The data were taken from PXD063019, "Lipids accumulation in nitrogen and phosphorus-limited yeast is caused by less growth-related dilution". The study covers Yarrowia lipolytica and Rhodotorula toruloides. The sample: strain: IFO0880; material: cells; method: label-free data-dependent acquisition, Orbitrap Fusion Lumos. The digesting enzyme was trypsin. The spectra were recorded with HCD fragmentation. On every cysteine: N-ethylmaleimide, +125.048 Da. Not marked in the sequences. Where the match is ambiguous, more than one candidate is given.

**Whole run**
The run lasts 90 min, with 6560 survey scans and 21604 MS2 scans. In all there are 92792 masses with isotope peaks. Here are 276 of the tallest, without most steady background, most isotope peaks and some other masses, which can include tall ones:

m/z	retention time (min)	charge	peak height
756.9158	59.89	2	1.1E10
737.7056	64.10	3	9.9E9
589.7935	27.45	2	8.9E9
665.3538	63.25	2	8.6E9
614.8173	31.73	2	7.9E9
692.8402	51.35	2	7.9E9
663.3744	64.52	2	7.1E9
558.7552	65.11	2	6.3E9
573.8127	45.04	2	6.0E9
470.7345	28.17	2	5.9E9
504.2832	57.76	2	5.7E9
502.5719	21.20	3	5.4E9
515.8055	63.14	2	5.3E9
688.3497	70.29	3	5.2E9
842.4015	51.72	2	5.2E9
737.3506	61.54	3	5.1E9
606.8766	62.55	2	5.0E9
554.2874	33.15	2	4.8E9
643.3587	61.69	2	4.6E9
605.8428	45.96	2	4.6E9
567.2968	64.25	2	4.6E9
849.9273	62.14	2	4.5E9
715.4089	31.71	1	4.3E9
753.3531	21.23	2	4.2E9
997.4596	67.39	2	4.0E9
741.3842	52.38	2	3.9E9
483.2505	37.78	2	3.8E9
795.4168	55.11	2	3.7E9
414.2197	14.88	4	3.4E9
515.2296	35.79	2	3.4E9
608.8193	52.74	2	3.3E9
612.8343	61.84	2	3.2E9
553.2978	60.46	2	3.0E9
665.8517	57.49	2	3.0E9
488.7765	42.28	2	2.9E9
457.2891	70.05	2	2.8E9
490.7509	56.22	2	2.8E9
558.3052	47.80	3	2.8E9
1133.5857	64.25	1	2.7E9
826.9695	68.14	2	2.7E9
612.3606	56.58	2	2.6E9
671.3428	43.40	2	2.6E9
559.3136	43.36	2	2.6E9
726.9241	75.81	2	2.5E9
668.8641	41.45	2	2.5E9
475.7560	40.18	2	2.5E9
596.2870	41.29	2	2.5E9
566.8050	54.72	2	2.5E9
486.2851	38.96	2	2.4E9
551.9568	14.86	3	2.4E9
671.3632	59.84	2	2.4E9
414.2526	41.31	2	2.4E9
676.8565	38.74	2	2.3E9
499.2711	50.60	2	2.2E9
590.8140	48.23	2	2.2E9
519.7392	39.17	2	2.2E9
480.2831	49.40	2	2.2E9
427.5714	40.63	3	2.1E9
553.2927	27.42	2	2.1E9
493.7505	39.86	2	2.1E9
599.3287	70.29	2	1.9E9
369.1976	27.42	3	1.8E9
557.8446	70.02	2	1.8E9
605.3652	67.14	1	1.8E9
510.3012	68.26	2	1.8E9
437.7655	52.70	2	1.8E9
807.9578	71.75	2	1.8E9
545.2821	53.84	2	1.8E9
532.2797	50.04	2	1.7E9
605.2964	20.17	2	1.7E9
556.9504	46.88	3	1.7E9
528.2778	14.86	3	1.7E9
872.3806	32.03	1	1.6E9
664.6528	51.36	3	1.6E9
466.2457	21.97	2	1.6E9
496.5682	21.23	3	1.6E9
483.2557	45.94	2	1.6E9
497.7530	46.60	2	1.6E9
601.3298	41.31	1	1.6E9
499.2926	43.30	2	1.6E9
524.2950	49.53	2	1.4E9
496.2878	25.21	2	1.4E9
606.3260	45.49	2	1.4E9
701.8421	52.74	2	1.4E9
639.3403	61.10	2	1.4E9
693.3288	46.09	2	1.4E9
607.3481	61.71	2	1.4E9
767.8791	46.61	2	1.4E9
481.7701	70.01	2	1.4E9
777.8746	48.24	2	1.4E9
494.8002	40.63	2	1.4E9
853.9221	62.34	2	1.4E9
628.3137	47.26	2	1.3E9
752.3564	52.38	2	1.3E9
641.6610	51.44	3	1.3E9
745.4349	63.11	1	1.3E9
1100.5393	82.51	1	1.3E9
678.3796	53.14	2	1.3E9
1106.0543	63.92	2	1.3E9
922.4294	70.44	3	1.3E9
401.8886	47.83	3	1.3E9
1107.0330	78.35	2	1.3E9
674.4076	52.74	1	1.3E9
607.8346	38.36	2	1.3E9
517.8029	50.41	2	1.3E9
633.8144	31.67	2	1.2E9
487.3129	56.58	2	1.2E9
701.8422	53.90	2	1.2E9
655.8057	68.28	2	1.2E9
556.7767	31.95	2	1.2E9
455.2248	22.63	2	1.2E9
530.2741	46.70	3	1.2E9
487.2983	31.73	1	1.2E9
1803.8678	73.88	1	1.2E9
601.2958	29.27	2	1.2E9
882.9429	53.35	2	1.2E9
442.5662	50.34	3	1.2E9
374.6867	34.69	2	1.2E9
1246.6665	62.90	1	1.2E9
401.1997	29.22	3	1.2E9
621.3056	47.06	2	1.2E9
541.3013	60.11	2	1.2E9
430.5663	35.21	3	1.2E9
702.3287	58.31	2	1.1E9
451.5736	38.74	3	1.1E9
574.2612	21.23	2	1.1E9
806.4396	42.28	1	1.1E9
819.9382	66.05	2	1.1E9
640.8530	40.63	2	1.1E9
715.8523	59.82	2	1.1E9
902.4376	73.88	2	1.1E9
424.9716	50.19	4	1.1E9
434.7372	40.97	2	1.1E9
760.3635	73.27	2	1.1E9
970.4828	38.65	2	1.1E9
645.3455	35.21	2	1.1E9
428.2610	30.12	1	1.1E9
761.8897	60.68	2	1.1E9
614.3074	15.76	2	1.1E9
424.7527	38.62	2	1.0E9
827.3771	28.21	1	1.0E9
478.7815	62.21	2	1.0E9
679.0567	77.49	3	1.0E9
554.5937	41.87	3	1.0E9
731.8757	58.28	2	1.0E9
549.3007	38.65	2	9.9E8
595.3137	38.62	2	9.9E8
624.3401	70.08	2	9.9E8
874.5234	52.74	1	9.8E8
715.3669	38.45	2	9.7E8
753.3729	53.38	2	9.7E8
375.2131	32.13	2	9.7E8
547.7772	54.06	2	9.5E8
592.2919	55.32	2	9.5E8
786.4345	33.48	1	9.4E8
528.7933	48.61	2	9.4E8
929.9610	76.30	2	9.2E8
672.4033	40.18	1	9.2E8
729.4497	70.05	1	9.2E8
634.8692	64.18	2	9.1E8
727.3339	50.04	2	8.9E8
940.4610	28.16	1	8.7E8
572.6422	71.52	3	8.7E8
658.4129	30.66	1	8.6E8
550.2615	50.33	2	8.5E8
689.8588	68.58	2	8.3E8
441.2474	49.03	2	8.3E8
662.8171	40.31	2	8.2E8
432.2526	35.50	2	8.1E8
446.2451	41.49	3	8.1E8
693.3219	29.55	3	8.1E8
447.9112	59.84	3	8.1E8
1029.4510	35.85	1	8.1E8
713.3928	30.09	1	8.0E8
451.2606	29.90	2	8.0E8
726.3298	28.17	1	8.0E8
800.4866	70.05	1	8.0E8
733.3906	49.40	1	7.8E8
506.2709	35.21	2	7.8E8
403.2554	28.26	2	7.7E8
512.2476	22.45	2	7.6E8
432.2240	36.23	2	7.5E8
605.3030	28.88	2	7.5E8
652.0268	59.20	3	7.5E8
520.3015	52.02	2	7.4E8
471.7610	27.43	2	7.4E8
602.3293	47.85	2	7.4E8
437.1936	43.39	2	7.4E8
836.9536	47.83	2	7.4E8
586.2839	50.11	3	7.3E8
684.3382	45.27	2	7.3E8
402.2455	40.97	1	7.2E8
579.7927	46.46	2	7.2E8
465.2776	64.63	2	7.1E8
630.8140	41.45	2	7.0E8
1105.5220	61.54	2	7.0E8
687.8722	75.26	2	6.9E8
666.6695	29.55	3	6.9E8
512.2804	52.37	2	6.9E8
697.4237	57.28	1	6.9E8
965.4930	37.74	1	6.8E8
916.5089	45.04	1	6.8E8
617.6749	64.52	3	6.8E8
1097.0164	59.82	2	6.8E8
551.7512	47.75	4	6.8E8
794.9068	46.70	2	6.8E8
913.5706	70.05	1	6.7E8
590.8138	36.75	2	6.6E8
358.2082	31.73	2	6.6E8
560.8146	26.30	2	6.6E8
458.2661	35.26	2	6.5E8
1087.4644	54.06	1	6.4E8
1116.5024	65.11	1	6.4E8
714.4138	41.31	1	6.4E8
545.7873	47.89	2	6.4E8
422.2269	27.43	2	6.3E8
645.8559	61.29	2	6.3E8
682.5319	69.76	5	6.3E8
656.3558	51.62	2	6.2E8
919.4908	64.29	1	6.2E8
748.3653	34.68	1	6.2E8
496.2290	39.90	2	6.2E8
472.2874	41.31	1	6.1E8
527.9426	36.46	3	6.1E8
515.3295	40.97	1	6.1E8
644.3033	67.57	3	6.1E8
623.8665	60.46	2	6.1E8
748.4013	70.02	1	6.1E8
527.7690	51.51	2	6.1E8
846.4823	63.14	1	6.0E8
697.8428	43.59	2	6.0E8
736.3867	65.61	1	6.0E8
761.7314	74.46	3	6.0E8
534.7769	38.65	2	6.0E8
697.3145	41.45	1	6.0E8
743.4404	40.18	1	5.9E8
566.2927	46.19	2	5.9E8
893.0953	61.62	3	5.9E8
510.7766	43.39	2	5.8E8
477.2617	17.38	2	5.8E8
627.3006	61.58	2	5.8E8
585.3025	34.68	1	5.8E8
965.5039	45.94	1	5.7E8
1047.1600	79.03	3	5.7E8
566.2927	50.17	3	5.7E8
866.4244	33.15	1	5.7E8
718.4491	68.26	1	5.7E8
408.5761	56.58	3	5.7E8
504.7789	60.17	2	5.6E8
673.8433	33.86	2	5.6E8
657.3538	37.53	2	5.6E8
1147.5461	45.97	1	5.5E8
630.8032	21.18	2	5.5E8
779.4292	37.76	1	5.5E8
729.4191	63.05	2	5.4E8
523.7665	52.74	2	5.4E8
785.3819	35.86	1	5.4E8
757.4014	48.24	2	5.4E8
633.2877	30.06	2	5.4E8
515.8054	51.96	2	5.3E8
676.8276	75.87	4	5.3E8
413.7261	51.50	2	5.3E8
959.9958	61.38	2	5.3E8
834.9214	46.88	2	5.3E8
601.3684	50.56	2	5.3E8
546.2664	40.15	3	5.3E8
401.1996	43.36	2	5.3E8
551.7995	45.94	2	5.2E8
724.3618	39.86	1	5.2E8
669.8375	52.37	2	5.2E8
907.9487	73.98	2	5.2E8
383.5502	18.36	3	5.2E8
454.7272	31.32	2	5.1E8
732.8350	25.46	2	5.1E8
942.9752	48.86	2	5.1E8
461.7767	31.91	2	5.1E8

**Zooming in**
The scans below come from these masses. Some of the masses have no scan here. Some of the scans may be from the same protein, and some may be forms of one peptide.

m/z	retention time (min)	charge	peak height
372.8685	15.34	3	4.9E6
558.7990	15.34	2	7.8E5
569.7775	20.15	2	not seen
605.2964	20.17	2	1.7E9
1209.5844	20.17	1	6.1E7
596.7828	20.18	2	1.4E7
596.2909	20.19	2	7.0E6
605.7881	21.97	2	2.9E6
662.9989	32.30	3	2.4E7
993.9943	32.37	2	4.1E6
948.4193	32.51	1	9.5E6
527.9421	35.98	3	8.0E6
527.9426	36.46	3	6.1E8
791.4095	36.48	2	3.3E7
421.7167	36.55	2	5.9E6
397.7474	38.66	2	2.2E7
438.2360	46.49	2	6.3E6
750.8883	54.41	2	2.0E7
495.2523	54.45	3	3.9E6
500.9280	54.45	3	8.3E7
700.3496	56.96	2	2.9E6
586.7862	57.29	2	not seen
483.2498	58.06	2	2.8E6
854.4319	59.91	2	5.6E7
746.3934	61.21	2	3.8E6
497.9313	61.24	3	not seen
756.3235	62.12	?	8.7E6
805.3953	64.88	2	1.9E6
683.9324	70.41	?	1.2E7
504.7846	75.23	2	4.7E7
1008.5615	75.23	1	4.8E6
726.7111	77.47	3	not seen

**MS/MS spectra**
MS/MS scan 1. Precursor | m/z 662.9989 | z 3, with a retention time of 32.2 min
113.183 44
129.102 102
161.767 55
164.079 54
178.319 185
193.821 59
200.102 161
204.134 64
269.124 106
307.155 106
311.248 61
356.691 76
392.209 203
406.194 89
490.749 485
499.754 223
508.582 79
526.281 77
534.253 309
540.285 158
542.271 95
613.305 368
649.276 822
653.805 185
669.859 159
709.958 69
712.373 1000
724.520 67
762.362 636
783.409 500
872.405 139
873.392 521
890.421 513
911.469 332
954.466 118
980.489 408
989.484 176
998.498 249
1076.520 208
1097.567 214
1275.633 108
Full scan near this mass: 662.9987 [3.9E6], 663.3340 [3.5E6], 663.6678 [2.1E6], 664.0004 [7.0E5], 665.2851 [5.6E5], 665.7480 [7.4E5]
Fragment annotation:
  712.37 b6
  649.28 y7
  762.36 y8
  873.39 y9-NH3
  890.42 y9
  783.41 b7
  490.75 b9-H2O++
  980.49 b9-H2O
  613.31 b5
  911.47 b8
  534.25 y6
  998.50 b9
  499.75 b9++
  1097.57 b10
  1076.52 y11
  392.21 b7++
  989.48 y10
  200.10 int AQ
  669.86 b12++
  540.29 b10-H2O++
  872.41 y9-H2O
  307.16 b5++
  129.10 y1-H2O
  542.27 b4
  406.19 y4
  356.69 b6++
  204.13 y2
First choice: RQQEAVAQSVQLN(deam)GASDGK (99%)
Protein: threonine synthase (FGENESH: predicted gene_11.46, A0A0K3CJ45)

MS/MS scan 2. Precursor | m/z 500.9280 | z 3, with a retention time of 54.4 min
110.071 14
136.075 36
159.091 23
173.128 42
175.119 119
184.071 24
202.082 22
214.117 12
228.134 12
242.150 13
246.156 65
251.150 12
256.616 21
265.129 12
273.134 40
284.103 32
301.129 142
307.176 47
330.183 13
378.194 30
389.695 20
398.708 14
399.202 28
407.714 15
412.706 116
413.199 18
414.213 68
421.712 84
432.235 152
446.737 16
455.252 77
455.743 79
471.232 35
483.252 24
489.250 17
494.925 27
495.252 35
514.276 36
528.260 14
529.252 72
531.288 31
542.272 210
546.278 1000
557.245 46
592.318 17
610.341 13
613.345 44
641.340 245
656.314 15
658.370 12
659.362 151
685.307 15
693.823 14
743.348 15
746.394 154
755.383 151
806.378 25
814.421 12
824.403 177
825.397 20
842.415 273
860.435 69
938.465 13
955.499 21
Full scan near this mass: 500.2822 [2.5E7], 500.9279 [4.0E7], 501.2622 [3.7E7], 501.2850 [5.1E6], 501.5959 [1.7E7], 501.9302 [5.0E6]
Fragment annotation:
  546.28 y4
  842.42 b8
  641.34 b6
  542.27 b5
  824.40 b8-H2O
  746.39 y6
  432.24 y3
  755.38 b7
  659.36 y5
  301.13 b2
  175.12 y1
  412.71 b8-H2O++
  421.71 b8++
  529.25 y4-NH3
  860.44 y7
  414.21 b3
  246.16 y2
  613.35 a6
  273.13 a2
  136.08 imm(Y)
  514.28 a5
  471.23 b4
  495.25 prec-NH3+++
  378.19 b7++
  494.93 prec-H2O+++
  184.07 int NS-H2O
  159.09 imm(W)
  202.08 int NS
  955.50 b9
  413.20 b8-NH3++
  592.32 y11-NH3++
  110.07 imm(H)
  242.15 int LGA
  938.47 b9-NH3
  330.18 y5++
  251.15 int HL
  214.12 int VN
  228.13 int IN
  265.13 y4-NH3++
  814.42 a8
First choice: YHLGAVNSINWAR (99%)
Protein: threonine synthase (FGENESH: predicted gene_11.46, A0A0K3CJ45)

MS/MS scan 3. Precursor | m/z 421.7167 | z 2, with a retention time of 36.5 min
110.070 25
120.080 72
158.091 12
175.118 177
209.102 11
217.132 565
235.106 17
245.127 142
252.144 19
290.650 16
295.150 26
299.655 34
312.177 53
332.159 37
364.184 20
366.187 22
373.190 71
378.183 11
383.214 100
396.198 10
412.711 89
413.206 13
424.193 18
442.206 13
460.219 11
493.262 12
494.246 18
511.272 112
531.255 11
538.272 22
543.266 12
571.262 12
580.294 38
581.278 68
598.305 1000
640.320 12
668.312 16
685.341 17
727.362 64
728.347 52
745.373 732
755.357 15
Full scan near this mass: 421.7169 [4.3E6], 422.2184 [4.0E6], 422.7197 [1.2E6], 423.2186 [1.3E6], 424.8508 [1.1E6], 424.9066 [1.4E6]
Fragment annotation:
  598.31 y5
  745.37 y6
  217.13 a2
  175.12 y1
  245.13 b2
  511.27 y4
  383.21 y3
  412.71 prec-H2O++
  120.08 imm(F)
  373.19 y6++
  581.28 y5-NH3
  727.36 y6-H2O
  312.18 y2
  728.35 y6-NH3
  580.29 y5-H2O
  332.16 b3
  299.66 y5++
  295.15 y2-NH3
  110.07 imm(H)
  366.19 y3-NH3
  364.18 y6-H2O++
  494.25 y4-NH3
  424.19 int SQAH
  235.11 int FS
  290.65 y5-H2O++
  668.31 b6
  442.21 b4-H2O
  413.21 prec-NH3++
  493.26 y4-H2O
  158.09 y1-NH3
  640.32 a6
  460.22 b4
  531.26 b5
  209.10 int AH
First choice: PFSQAHR (99%)
Protein: NADH dehydrogenase [ubiquinone] 1 beta subcomplex subunit 9 (FGENESH: predicted gene_12.222, A0A061ATK7)

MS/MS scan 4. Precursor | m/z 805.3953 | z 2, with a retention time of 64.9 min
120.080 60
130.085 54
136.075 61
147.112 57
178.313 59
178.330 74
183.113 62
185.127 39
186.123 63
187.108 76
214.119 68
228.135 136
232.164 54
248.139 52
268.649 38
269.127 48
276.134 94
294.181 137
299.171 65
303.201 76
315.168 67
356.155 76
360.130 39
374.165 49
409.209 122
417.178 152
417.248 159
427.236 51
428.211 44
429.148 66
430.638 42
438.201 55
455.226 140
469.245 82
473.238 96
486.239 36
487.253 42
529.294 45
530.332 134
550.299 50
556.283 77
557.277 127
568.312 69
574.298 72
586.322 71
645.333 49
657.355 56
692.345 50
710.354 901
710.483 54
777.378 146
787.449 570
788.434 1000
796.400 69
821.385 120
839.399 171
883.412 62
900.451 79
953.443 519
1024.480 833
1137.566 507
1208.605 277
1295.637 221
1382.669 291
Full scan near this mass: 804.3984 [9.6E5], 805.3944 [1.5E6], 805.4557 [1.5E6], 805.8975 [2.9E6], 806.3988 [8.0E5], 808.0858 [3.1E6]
Fragment annotation:
  710.35 y6
  1024.48 y9
  953.44 y8
  1137.57 y10
  1382.67 y13
  1208.61 y11
  1295.64 y12
  839.40 y7
  417.18 int PGFD
  455.23 b6-H2O
  294.18 y2
  228.14 b3
  409.21 y3
  821.39 y7-H2O
  473.24 b6
  900.45 b10
  556.28 y4
  187.11 int VS
  586.32 b7
  568.31 b7-H2O
  796.40 prec-H2O++
  315.17 b4
  299.17 int LAN
  883.41 b10-NH3
  120.08 imm(F)
  147.11 y1
  657.36 b8
  130.09 y1-NH3
  692.35 y6-H2O
First choice: GAVSSALANEPGFDFK (99%)
Protein: threonine synthase (FGENESH: predicted gene_11.46, A0A0K3CJ45)

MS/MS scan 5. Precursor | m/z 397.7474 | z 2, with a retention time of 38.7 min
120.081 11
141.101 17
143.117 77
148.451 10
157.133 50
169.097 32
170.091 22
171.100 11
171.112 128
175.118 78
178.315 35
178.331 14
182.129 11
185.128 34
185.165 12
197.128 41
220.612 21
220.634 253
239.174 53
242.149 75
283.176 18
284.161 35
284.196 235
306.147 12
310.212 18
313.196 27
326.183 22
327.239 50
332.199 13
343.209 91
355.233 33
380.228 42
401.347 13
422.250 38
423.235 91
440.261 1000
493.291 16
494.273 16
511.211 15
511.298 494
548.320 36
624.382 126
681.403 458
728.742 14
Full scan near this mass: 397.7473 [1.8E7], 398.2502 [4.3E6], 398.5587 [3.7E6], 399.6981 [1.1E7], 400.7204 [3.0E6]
Fragment annotation:
  440.26 y4
  511.30 y5
  681.40 y7
  220.63 y4++
  284.20 b3
  171.11 b2
  624.38 y6
  423.24 y4-NH3
  343.21 y3
  175.12 y1
  143.12 a2
  242.15 int GLA
  157.13 int LA-CO
  327.24 a4
  422.25 y4-H2O
  185.13 int LA
  355.23 b4
  169.10 int AP
  326.18 y3-NH3
  141.10 int AP-CO
  494.27 y5-NH3
First choice: LGLAPPAR (95%)
Protein: protein-tyrosine-phosphatase (FGENESH: predicted gene_5.616, A0A0K3CFA7)

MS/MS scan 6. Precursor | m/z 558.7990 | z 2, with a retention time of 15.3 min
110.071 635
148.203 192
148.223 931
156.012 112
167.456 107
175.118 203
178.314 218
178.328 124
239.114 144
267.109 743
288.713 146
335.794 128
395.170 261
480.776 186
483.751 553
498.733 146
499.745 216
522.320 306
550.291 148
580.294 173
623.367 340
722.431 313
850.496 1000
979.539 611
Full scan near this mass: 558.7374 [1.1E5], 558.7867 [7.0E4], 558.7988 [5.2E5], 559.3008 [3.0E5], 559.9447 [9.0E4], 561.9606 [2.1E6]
Fragment annotation:
  850.50 y7
  267.11 b2
  110.07 imm(H)
  979.54 y8
  623.37 y5
  722.43 y6
  522.32 y4
  395.17 b3
  175.12 y1
  550.29 prec-NH3++
  239.11 a2
First choice: HEQVTPIHR (99%)
Protein: threonine synthase (FGENESH: predicted gene_11.46, A0A0K3CJ45)

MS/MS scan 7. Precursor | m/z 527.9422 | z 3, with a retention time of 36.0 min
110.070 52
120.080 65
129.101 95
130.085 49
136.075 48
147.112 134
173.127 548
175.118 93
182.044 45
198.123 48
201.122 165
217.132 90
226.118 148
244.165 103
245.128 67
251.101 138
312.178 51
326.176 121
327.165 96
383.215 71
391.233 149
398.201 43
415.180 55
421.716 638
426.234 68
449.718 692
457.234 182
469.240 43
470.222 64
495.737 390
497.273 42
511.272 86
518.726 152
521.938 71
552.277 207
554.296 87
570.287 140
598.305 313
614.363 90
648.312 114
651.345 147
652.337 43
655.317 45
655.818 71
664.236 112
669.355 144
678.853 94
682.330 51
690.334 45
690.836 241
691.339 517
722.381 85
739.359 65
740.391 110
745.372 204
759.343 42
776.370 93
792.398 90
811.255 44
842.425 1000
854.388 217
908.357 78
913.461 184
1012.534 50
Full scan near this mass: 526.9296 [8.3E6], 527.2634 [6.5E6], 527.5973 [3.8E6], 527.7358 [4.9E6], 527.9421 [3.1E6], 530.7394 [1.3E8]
Relative to scan 3, the neutral mass is about 739.39 Da heavier. Recurring here: scan 3's y1, y2, y3, y4, y5 and y6.
Fragment annotation:
  842.43 y7
  421.72 y7++
  173.13 int TV-CO
  598.31 y5
  552.28 b6-H2O
  745.37 y6
  913.46 y8
  457.23 y8++
  201.12 int TV
  226.12 b2
  651.35 b7-H2O
  669.36 b7
  570.29 b6
  740.39 b8
  327.17 b3
  678.85 y13++
  175.12 y1
  217.13 int PF-CO
  511.27 y4
  722.38 b8-H2O
  383.22 y3
  521.94 prec-H2O+++
  245.13 int PF
  120.08 imm(F)
  110.07 imm(H)
  312.18 y2
  1012.53 y9
  198.12 a2
  469.24 b5
  398.20 b4
First choice: PQTAATVAPFSQAHR (99%)
Protein: NADH dehydrogenase [ubiquinone] 1 beta subcomplex subunit 9 (FGENESH: predicted gene_12.222, A0A061ATK7)

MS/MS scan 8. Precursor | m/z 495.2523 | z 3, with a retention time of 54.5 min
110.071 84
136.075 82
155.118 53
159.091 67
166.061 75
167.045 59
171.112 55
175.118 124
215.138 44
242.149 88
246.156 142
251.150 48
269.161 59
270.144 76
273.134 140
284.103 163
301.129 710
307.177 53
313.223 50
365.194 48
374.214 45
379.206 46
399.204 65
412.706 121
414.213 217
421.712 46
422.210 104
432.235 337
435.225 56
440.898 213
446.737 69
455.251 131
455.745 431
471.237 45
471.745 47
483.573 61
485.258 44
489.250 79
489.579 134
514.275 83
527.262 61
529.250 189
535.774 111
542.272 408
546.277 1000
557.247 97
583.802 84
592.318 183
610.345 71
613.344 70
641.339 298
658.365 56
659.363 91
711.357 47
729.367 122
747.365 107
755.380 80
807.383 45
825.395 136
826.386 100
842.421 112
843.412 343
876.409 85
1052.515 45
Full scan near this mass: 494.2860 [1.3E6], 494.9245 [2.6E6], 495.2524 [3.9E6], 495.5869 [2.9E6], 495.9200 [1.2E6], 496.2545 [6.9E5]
Fragment annotation: -
First choice: none found

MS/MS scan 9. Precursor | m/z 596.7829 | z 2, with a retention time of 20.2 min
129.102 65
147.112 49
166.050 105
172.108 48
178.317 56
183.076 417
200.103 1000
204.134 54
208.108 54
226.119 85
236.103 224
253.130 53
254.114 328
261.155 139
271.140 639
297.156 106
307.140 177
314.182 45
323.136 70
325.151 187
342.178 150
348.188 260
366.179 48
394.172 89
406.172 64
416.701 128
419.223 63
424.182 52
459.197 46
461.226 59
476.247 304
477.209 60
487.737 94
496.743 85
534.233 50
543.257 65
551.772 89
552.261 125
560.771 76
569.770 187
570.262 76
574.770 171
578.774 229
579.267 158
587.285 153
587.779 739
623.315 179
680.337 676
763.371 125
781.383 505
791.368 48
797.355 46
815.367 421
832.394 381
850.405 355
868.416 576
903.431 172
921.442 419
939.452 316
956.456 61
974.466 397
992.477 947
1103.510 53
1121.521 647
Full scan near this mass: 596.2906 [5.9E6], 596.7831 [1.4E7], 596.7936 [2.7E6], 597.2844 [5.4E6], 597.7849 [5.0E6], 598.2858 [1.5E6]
Fragment annotation:
  992.48 y12-H2O
  587.78 prec-H2O++
  680.34 y8
  1121.52 y13
  868.42 y10
  781.38 y9
  921.44 y11-H2O
  183.08 b2
  850.41 y10-H2O
  254.11 b3
  939.45 y11
  476.25 y6
  348.19 y4
  236.10 b3-H2O
  325.15 b4
  623.32 y7
  307.14 b4-H2O
  261.16 y3
  763.37 y9-H2O
  552.26 y13-H2O++
  297.16 a4
  166.05 b2-NH3
  394.17 b5-H2O
  226.12 a3
  496.74 y12-H2O++
  129.10 y1-H2O
  419.22 y5
  461.23 y11-H2O++
  204.13 y2
  1103.51 y13-H2O
  147.11 y1
First choice: AQ(-nh3)AASTGFGASGGK (70%); something unlisted (30%)
Protein: UDP-glucose 4-epimerase (FGENESH: predicted gene_1.533, A0A0K3C7N3), if the peptide is right

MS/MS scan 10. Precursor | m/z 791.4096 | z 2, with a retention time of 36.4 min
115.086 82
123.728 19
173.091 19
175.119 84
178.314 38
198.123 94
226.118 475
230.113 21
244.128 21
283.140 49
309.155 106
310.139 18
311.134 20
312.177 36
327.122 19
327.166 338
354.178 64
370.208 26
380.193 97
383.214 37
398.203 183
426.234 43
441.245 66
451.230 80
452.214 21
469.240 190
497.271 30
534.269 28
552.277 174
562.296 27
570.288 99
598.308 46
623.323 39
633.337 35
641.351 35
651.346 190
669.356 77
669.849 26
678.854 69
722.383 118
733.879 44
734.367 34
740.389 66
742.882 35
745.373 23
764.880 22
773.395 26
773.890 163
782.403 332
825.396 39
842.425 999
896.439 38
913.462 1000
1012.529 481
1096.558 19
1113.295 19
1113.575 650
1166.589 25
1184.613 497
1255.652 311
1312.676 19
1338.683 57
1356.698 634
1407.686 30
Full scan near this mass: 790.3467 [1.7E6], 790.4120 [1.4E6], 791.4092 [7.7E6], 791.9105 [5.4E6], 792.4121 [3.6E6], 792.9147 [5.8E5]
Same neutral mass as scan 7, in a different charge state and at about the same time. Recurring here: that scan's y2, y3, y5, y6, y7, y8, y9 and y13++.
Fragment annotation:
  913.46 y8
  842.43 y7
  1113.58 y10
  1356.70 y13
  1184.61 y11
  1012.53 y9
  226.12 b2
  327.17 b3
  782.40 prec-H2O++
  1255.65 y12
  651.35 b7-H2O
  469.24 b5
  398.20 b4
  552.28 b6-H2O
  722.38 b8-H2O
  309.16 b3-H2O
  570.29 b6
  380.19 b4-H2O
  198.12 a2
  175.12 y1
  451.23 b5-H2O
  669.36 b7
  678.85 y13++
  740.39 b8
  441.25 a5
  1338.68 y13-H2O
  598.31 y5
  733.88 y14-H2O++
  825.40 y7-NH3
  896.44 y8-NH3
  383.21 y3
  312.18 y2
  742.88 y14++
  734.37 y14-NH3++
  669.85 y13-H2O++
  370.21 a4
  745.37 y6
  244.13 int TAA
  230.11 int QT
  452.21 b5-NH3
  173.09 int TA
  1096.56 y10-NH3
  310.14 b3-NH3
First choice: PQTAATVAPFSQAHR (99%)
Protein: NADH dehydrogenase [ubiquinone] 1 beta subcomplex subunit 9 (FGENESH: predicted gene_12.222, A0A061ATK7)

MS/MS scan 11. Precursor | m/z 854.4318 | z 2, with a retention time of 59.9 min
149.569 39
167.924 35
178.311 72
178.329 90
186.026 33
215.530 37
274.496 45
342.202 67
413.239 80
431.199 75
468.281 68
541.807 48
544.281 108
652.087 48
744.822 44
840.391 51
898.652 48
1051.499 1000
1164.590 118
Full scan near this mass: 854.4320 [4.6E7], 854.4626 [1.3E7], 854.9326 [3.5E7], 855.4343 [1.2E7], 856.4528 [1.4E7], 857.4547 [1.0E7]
Fragment annotation:
  1051.50 y11
  1164.59 y12
  544.28 b5
  413.24 b4
  342.20 b3
First choice: LLDAMIPSASSSTSTAR (90%)
Protein: Selenoprotein O (FGENESH: predicted gene_1.331, A0A0K3C7L9)

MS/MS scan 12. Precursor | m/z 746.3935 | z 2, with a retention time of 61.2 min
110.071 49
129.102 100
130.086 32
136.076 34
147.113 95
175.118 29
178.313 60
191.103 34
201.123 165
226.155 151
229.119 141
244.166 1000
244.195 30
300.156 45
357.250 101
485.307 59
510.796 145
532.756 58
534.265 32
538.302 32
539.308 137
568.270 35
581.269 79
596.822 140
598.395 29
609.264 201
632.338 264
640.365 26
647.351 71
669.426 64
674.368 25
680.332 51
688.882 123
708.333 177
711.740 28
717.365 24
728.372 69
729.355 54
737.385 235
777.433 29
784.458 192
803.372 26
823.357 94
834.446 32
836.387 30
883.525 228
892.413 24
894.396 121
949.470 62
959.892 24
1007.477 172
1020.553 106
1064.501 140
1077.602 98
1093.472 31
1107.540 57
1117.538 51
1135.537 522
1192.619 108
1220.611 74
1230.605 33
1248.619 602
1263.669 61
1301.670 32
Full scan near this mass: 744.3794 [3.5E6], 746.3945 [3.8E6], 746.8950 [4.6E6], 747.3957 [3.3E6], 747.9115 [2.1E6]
Fragment annotation:
  244.17 y2
  1248.62 b13
  1135.54 b12
  632.34 y13++
  737.39 prec-H2O++
  883.53 y9
  609.26 b6
  784.46 y8
  708.33 b7
  1007.48 b10
  201.12 a2
  226.16 y2-H2O
  510.80 y10++
  229.12 b2
  1064.50 b11
  596.82 y12++
  539.31 y11++
  688.88 y14++
  894.40 b9
  1192.62 y12
  357.25 y3
  129.10 y1-H2O
  1077.60 y11
  147.11 y1
  823.36 b8
  581.27 a6
  669.43 y7
  1263.67 y13
  485.31 y5
  532.76 b11++
  1107.54 a12
  1117.54 b12-H2O
  680.33 a7
  110.07 imm(H)
  300.16 b3
  568.27 b12++
  1230.61 b13-H2O
  130.09 y1-NH3
  598.40 y6
First choice: DLADGHVDALGALPK (99%)
Protein: UDP-glucose 4-epimerase (FGENESH: predicted gene_1.533, A0A0K3C7N3)

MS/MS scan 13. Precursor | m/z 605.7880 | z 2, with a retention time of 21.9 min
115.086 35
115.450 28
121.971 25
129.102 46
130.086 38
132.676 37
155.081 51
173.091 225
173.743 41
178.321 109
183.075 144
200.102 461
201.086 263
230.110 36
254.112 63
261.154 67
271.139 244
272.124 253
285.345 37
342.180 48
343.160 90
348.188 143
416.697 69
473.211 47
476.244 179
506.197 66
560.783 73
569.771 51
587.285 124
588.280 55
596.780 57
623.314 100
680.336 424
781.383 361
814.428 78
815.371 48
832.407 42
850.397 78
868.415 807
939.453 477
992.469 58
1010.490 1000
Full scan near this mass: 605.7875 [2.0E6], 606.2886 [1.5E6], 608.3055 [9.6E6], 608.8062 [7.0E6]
Fragment annotation:
  1010.49 y12
  868.42 y10
  939.45 y11
  680.34 y8
  781.38 y9
  201.09 b2
  272.12 b3
  173.09 a2
  476.24 y6
  183.08 b2-H2O
  348.19 y4
  623.31 y7
  343.16 b4
  850.40 y10-H2O
  261.15 y3
  254.11 b3-H2O
  992.47 y12-H2O
  596.78 prec-H2O++
  129.10 y1-H2O
  130.09 y1-NH3
First choice: AQ(deam)AASTGFGASGGK (85%); AQAASTGFGASGGK with an M+1 precursor (5%)
The extra dalton could be deamidation or an isotope peak.
Protein: UDP-glucose 4-epimerase (FGENESH: predicted gene_1.533, A0A0K3C7N3)

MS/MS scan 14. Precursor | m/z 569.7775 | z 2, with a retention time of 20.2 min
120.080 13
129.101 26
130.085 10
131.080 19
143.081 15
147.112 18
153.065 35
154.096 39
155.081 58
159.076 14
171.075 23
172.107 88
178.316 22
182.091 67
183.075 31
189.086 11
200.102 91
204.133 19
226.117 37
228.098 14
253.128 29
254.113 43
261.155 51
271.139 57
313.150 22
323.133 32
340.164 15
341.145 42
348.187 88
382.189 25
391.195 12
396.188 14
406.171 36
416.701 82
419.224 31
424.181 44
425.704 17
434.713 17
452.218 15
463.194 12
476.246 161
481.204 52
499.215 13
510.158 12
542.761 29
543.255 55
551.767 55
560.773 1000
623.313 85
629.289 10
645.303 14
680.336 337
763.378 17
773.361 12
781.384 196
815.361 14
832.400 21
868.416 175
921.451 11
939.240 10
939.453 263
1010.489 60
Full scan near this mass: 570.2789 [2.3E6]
Against scan 13, the neutral mass is about 72.02 Da lighter. Shared peaks include scan 13's y4, y6, y7, y8, y9, y10, y11 and y12. Moved by the same mass: that scan's b3 to 200.10 (b2 here), b4 to 271.14 (b3 here).
Fragment annotation:
  560.77 prec-H2O++
  680.34 y8
  939.45 y11
  781.38 y9
  868.42 y10
  476.25 y6
  200.10 b2
  348.19 y4
  172.11 a2
  623.31 y7
  182.09 b2-H2O
  1010.49 y12
  271.14 b3
  261.16 y3
  254.11 b3-NH3
  341.15 b4-NH3
  419.22 y5
  183.08 b2-NH3
  253.13 b3-H2O
  129.10 y1-H2O
  382.19 y9-H2O++
  171.08 int ST-H2O
  204.13 y2
  131.08 int AS-CO
  147.11 y1
  763.38 y9-H2O
  434.71 y10++
  425.70 y10-H2O++
  340.16 b4-H2O
  143.08 int AA
  159.08 int AS
  645.30 b7-H2O
  120.08 imm(F)
  499.22 b6-NH3
  391.20 y9++
  773.36 b9-H2O
  189.09 int ST
  130.09 y1-NH3
First choice: QAASTGFGASGGK (99%)
Protein: UDP-glucose 4-epimerase (FGENESH: predicted gene_1.533, A0A0K3C7N3)

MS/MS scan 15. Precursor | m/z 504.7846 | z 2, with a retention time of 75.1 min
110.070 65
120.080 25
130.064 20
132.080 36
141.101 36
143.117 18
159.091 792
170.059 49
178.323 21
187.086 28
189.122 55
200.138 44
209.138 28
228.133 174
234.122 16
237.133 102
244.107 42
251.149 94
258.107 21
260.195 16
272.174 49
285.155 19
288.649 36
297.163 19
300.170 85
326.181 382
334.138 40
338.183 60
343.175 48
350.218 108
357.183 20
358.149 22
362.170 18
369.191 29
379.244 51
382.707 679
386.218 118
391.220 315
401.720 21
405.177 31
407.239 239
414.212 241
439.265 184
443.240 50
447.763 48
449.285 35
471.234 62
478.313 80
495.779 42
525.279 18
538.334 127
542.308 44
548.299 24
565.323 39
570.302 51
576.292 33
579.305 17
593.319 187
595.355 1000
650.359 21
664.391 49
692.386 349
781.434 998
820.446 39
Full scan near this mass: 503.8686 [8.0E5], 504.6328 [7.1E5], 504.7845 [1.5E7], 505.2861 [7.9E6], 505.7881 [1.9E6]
Fragment annotation:
  595.36 y6
  781.43 y7
  159.09 imm(W)
  326.18 y3
  391.22 y7++
  414.21 b4
  407.24 int GVIH
  439.27 y4
  228.13 b3
  538.33 y5
  386.22 a4
  350.22 int VIH
  237.13 int HV
  251.15 int IH
  300.17 int IW
  110.07 imm(H)
  471.23 b5
  189.12 y2
  570.30 b6
  443.24 a5
  272.17 int IW-CO
  447.76 y8++
  343.18 int WGV
  200.14 a3
  542.31 a6
  495.78 prec-H2O++
  244.11 int WG
  820.45 b8
  449.29 int VIHV
  209.14 int HV-CO
  401.72 b8-H2O++
First choice: GGIWGVIHVA (99%)
Protein: UDP-glucose 4-epimerase (FGENESH: predicted gene_1.533, A0A0K3C7N3)

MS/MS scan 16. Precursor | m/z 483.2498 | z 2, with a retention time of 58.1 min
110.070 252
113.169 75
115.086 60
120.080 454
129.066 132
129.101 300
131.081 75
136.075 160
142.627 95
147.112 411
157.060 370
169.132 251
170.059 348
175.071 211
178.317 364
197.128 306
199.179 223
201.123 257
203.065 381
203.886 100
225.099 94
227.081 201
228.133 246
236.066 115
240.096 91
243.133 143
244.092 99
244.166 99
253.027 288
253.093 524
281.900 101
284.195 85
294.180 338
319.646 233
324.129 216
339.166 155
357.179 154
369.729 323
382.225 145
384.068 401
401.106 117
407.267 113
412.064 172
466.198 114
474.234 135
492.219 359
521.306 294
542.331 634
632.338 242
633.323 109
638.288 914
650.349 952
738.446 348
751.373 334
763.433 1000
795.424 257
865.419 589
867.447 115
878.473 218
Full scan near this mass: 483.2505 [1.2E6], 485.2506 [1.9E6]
Fragment annotation:
  763.43 y6
  650.35 y5
  120.08 imm(F)
  147.11 y1
  203.07 b2
  294.18 y2
  129.10 y1-H2O
  521.31 y4
  632.34 y5-H2O
  175.07 a2
  339.17 int IEN-H2O
  357.18 int IEN
  382.23 y6++
  407.27 y3
  633.32 y5-NH3
First choice: SDIENIFK (99%)
Protein: UDP-glucose 4-epimerase (FGENESH: predicted gene_1.533, A0A0K3C7N3)

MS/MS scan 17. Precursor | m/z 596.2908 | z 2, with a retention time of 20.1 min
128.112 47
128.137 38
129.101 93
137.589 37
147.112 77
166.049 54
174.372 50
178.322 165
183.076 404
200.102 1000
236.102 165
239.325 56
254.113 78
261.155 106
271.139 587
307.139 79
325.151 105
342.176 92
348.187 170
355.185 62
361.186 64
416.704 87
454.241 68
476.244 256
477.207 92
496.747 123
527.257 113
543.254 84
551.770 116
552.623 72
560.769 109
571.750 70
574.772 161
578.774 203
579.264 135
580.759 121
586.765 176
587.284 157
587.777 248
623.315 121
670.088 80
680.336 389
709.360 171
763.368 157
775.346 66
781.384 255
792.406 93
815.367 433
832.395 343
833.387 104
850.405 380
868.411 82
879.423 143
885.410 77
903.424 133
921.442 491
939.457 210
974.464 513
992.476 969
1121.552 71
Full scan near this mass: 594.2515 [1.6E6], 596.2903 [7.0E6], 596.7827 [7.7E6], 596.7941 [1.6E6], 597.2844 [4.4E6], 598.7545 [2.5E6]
Against scan 13, the neutral mass is about 18.99 Da lighter. Recurring here: that scan's y3, y4, y6, y7, y8 and y9.
Fragment annotation:
  200.10 b2
  992.48 y12
  271.14 b3
  974.46 y12-H2O
  921.44 y11
  183.08 b2-NH3
  680.34 y8
  850.41 y10
  832.40 y10-H2O
  476.24 y6
  781.38 y9
  587.78 prec-NH3++
  348.19 y4
  587.28 prec-H2O++
  763.37 y9-H2O
  903.42 y11-H2O
  496.75 y12++
  623.32 y7
  551.77 y13-H2O++
  560.77 y13++
  261.16 y3
  325.15 b4-NH3
  833.39 y10-NH3
  129.10 y1-H2O
  342.18 b4
  416.70 y10-H2O++
  254.11 b3-NH3
  147.11 y1
First choice: AQAAS(-h2o)TGFGASGGK (50%); AQAAST(-h2o)GFGASGGK (40%)
Positional isomers that this scan does not fully resolve.
Protein: UDP-glucose 4-epimerase (FGENESH: predicted gene_1.533, A0A0K3C7N3)

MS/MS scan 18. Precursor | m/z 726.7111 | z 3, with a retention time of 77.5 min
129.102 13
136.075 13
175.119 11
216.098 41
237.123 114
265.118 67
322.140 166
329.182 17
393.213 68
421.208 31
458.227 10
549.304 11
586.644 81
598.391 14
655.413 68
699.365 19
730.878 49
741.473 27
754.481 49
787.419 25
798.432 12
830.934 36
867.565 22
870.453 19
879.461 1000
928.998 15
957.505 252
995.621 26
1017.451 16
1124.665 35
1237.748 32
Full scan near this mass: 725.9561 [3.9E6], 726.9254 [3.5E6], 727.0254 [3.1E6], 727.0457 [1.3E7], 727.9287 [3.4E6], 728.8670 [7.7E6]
Fragment annotation:
  879.46 y16++
  957.51 y18++
  322.14 b3
  237.12 a2
  393.21 a4
  265.12 b2
  730.88 y13++
  830.93 y15++
  421.21 b4
  741.47 y6
  787.42 y14++
  870.45 y16-H2O++
  929.00 y17++
  136.08 imm(Y)
  175.12 y1
  549.30 y10++
First choice: TYGVPSISFESPGDLLPSRR (90%)
Protein: triacylglycerol lipase (RHTO0S_03e07382g, A0A061ASB8)
Probable second peptide in the scan: SQLEQLVGPLIQK (2+), giving b2 216.10, b3 329.18, b4 458.23, y5 598.39, y6 655.41, b6 699.37, y7 754.48, b7 798.43, y8 867.57, y9 995.62, y10 1124.67, y11 1237.75

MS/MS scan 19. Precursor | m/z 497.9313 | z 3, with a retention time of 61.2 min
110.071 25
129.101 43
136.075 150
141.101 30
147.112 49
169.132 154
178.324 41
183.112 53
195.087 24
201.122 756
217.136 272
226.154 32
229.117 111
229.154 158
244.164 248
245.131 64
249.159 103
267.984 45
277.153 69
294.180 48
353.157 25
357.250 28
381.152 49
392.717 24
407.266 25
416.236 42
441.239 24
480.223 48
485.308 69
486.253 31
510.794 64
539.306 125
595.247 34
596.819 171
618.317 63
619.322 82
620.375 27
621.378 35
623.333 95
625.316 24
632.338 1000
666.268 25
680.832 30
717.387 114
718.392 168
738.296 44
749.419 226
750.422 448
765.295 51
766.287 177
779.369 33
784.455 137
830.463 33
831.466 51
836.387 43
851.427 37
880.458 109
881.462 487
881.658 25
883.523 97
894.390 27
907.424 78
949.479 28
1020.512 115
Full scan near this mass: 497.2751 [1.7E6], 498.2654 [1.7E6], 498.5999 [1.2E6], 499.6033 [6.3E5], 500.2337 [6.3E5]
Same neutral mass as scan 12, in a different charge state and at about the same time. The peaks in common include that scan's y3, y5, y8, y9, y10++, y11++, y12++ and y13++.
Fragment annotation:
  632.34 y13++
  201.12 a2
  244.16 y2
  596.82 y12++
  784.46 y8
  539.31 y11++
  229.12 b2
  883.52 y9
  623.33 y13-H2O++
  485.31 y5
  510.79 y10++
  381.15 int ADGH
  147.11 y1
  129.10 y1-H2O
  226.15 y2-H2O
  357.25 y3
  894.39 b9
  110.07 imm(H)
  195.09 int GH
First choice: DLADGHVDALGALPK (99%)
Protein: UDP-glucose 4-epimerase (FGENESH: predicted gene_1.533, A0A0K3C7N3)

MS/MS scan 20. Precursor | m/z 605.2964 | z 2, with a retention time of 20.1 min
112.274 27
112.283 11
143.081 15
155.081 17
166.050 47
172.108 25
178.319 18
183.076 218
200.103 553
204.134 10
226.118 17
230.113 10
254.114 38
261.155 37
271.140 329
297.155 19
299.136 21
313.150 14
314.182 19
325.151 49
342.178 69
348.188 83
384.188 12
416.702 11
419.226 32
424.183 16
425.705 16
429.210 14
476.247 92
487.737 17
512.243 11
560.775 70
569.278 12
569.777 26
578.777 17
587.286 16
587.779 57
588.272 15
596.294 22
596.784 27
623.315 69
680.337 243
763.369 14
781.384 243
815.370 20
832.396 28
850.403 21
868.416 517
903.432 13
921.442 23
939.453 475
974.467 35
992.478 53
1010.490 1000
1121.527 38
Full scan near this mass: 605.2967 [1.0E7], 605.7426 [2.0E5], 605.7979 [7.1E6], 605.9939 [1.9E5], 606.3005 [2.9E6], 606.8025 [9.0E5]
Compared with scan 13, this peptide measures about 0.98 Da lighter. The peaks in common include that scan's y4, y6, y7, y8, y9, y10, y11 and y12. Moved by the same mass: scan 13's b2 to 200.10, b3 to 271.14, b4 to 342.18.
Fragment annotation:
  1010.49 y12
  200.10 b2
  868.42 y10
  939.45 y11
  271.14 b3
  680.34 y8
  781.38 y9
  183.08 b2-NH3
  476.25 y6
  348.19 y4
  560.78 y13-H2O++
  623.32 y7
  342.18 b4
  992.48 y12-H2O
  325.15 b4-NH3
  254.11 b3-NH3
  1121.53 y13-NH3
  261.16 y3
  419.23 y5
  596.78 prec-NH3++
  569.78 y13++
  172.11 a2
  921.44 y11-H2O
  596.29 prec-H2O++
  850.40 y10-H2O
  314.18 a4
  425.71 y10-H2O++
  143.08 int AA
  763.37 y9-H2O
  429.21 b5
  512.24 b6-H2O
  230.11 int AAS
  204.13 y2
First choice: AQAASTGFGASGGK (99%)
Protein: UDP-glucose 4-epimerase (FGENESH: predicted gene_1.533, A0A0K3C7N3)

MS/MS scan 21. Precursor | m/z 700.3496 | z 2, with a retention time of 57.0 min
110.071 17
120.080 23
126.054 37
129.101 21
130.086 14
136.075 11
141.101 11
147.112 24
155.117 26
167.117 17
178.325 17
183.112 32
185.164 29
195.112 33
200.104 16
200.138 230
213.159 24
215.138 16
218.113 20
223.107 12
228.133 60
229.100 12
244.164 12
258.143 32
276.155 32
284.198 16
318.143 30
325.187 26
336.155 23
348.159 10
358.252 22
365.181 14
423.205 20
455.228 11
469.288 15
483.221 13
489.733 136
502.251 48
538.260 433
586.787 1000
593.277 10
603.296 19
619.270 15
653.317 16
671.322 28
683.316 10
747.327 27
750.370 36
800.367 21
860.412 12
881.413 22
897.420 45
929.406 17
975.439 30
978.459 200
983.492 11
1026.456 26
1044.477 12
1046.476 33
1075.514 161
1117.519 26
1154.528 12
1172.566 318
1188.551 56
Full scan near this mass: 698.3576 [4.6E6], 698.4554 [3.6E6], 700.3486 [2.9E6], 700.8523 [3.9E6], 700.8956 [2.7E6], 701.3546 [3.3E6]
Fragment annotation:
  586.79 y10++
  538.26 y9++
  1172.57 y10
  200.14 a2
  978.46 y8
  1075.51 y9
  489.73 y8++
  228.13 b2
  502.25 y4
  750.37 y6
  195.11 int PP
  258.14 y2-H2O
  276.16 y2
  671.32 int PPPMFT
  325.19 b3
  147.11 y1
  120.08 imm(F)
  881.41 y7
  129.10 y1-H2O
  423.21 int PPPM
  603.30 y5
  167.12 int PP-CO
  130.09 y1-NH3
  229.10 int PM
First choice: NIPPPMFTPEEK (99%)
Protein: NADH dehydrogenase [ubiquinone] 1 beta subcomplex subunit 9 (FGENESH: predicted gene_12.222, A0A061ATK7)

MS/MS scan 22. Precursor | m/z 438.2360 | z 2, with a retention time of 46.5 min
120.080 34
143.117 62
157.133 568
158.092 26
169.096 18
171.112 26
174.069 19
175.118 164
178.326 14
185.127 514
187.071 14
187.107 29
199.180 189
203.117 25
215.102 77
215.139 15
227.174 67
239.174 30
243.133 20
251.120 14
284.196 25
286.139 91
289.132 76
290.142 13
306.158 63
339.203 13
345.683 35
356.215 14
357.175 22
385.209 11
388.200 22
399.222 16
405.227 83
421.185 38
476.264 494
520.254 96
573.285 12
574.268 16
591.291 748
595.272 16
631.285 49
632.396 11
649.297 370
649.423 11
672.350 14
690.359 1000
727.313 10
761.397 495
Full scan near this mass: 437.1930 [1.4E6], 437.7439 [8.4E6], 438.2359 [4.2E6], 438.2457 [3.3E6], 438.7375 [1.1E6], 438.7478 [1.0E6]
Fragment annotation:
  649.30 y5
  199.18 a2
  175.12 y1
  520.25 y4
  227.17 b2
  631.29 y5-H2O
  421.19 y3
  158.09 y1-NH3
  356.22 b3
  290.14 y2
First choice: LLEVMDR (98%)
Protein: UDP-glucose 4-epimerase (FGENESH: predicted gene_1.533, A0A0K3C7N3)

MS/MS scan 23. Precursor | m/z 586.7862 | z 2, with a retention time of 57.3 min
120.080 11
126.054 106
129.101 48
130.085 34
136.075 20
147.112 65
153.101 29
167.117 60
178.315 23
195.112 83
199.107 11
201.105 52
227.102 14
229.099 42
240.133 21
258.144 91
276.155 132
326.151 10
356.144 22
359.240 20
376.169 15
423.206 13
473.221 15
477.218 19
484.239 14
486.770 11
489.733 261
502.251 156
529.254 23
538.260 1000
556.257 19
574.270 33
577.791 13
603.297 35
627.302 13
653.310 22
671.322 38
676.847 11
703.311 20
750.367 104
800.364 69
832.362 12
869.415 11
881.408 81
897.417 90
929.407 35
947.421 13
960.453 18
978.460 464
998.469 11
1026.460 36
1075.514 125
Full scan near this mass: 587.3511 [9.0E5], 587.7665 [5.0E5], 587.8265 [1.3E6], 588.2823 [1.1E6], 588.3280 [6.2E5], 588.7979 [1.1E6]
Compared with scan 21, this peptide measures about 227.13 Da lighter. The peaks in common include that scan's y4, y5, y6, y7, y8, y8++, y9 and y9++.
Fragment annotation:
  538.26 y9++
  978.46 y8
  489.73 y8++
  502.25 y4
  276.16 y2
  1075.51 y9
  750.37 y6
  258.14 y2-H2O
  897.42 b8
  195.11 b2
  881.41 y7
  147.11 y1
  167.12 a2
  201.11 int PM-CO
  129.10 y1-H2O
  229.10 int PM
  671.32 b6
  1026.46 b9
  603.30 y5
  130.09 y1-NH3
  574.27 int PPMFT
  529.25 y9-H2O++
  653.31 b6-H2O
  356.14 int PEE
  703.31 int PMFTPE
  477.22 int PMFT
  960.45 y8-H2O
  473.22 int PPMF
  376.17 int PMF
  227.10 int PE
  484.24 y4-H2O
  423.21 b4
  199.11 int TP
  120.08 imm(F)
  998.47 a9
  326.15 int PPM
First choice: PPPMFTPEEK (99%)
Protein: NADH dehydrogenase [ubiquinone] 1 beta subcomplex subunit 9 (FGENESH: predicted gene_12.222, A0A061ATK7)

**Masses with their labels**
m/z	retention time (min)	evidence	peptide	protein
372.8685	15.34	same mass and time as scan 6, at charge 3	HEQVTPIHR	threonine synthase (A0A0K3CJ45)
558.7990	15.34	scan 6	HEQVTPIHR	threonine synthase (A0A0K3CJ45)
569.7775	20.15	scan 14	QAASTGFGASGGK	UDP-glucose 4-epimerase (A0A0K3C7N3)
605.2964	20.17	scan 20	AQAASTGFGASGGK	UDP-glucose 4-epimerase (A0A0K3C7N3)
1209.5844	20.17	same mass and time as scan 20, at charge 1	AQAASTGFGASGGK	UDP-glucose 4-epimerase (A0A0K3C7N3)
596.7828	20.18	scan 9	AQ(-nh3)AASTGFGASGGK (uncertain)	UDP-glucose 4-epimerase (A0A0K3C7N3), if the peptide is right
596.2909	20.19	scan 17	AQAAS(-h2o)TGFGASGGK (site uncertain)	UDP-glucose 4-epimerase (A0A0K3C7N3)
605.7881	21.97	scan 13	AQ(deam)AASTGFGASGGK	UDP-glucose 4-epimerase (A0A0K3C7N3)
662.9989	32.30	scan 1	RQQEAVAQSVQLN(deam)GASDGK	threonine synthase (A0A0K3CJ45)
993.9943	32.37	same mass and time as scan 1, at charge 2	RQQEAVAQSVQLN(deam)GASDGK	threonine synthase (A0A0K3CJ45)
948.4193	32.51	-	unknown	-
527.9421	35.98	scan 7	PQTAATVAPFSQAHR	NADH dehydrogenase [ubiquinone] 1 beta subcomplex subunit 9 (A0A061ATK7)
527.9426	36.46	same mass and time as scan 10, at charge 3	PQTAATVAPFSQAHR	NADH dehydrogenase [ubiquinone] 1 beta subcomplex subunit 9 (A0A061ATK7)
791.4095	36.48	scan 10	PQTAATVAPFSQAHR	NADH dehydrogenase [ubiquinone] 1 beta subcomplex subunit 9 (A0A061ATK7)
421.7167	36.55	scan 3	PFSQAHR	NADH dehydrogenase [ubiquinone] 1 beta subcomplex subunit 9 (A0A061ATK7)
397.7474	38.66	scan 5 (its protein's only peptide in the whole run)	LGLAPPAR	protein-tyrosine-phosphatase (A0A0K3CFA7) (rests on one peptide)
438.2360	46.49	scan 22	LLEVMDR	UDP-glucose 4-epimerase (A0A0K3C7N3)
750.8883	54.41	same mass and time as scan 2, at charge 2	YHLGAVNSINWAR	threonine synthase (A0A0K3CJ45)
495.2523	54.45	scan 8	unknown	-
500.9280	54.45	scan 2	YHLGAVNSINWAR	threonine synthase (A0A0K3CJ45)
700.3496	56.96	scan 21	NIPPPMFTPEEK	NADH dehydrogenase [ubiquinone] 1 beta subcomplex subunit 9 (A0A061ATK7)
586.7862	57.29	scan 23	PPPMFTPEEK	NADH dehydrogenase [ubiquinone] 1 beta subcomplex subunit 9 (A0A061ATK7)
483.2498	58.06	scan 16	SDIENIFK	UDP-glucose 4-epimerase (A0A0K3C7N3)
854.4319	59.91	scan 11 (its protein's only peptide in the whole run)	LLDAMIPSASSSTSTAR	Selenoprotein O (A0A0K3C7L9) (rests on one peptide)
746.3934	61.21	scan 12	DLADGHVDALGALPK	UDP-glucose 4-epimerase (A0A0K3C7N3)
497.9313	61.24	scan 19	DLADGHVDALGALPK	UDP-glucose 4-epimerase (A0A0K3C7N3)
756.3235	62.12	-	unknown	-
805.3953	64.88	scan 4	GAVSSALANEPGFDFK	threonine synthase (A0A0K3CJ45)
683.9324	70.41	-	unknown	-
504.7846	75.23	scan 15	GGIWGVIHVA	UDP-glucose 4-epimerase (A0A0K3C7N3)
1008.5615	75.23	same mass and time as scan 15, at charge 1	GGIWGVIHVA	UDP-glucose 4-epimerase (A0A0K3C7N3)
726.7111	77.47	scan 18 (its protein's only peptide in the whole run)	TYGVPSISFESPGDLLPSRR	triacylglycerol lipase (A0A061ASB8) (rests on one peptide)

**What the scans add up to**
- Scans 1, 2, 4 and 6: 4 peptides of threonine synthase (FGENESH: predicted gene_11.46, A0A0K3CJ45). These scans cover residues 89-97, 226-238, 350-368 and 577-592 of its 642 residues.
- Scans 3, 7, 10, 21 and 23: 4 peptides of NADH dehydrogenase [ubiquinone] 1 beta subcomplex subunit 9 (FGENESH: predicted gene_12.222, A0A061ATK7). These scans cover residues 2-16 and 97-108 of its 120 residues.
- Scans 12, 13, 14, 15, 16, 17, 19, 20 and 22: 6 peptides of UDP-glucose 4-epimerase (FGENESH: predicted gene_1.533, A0A0K3C7N3). These scans cover residues 83-90, 96-105, 131-137, 262-276 and 282-295 of its 380 residues. Scan 9 may belong here too.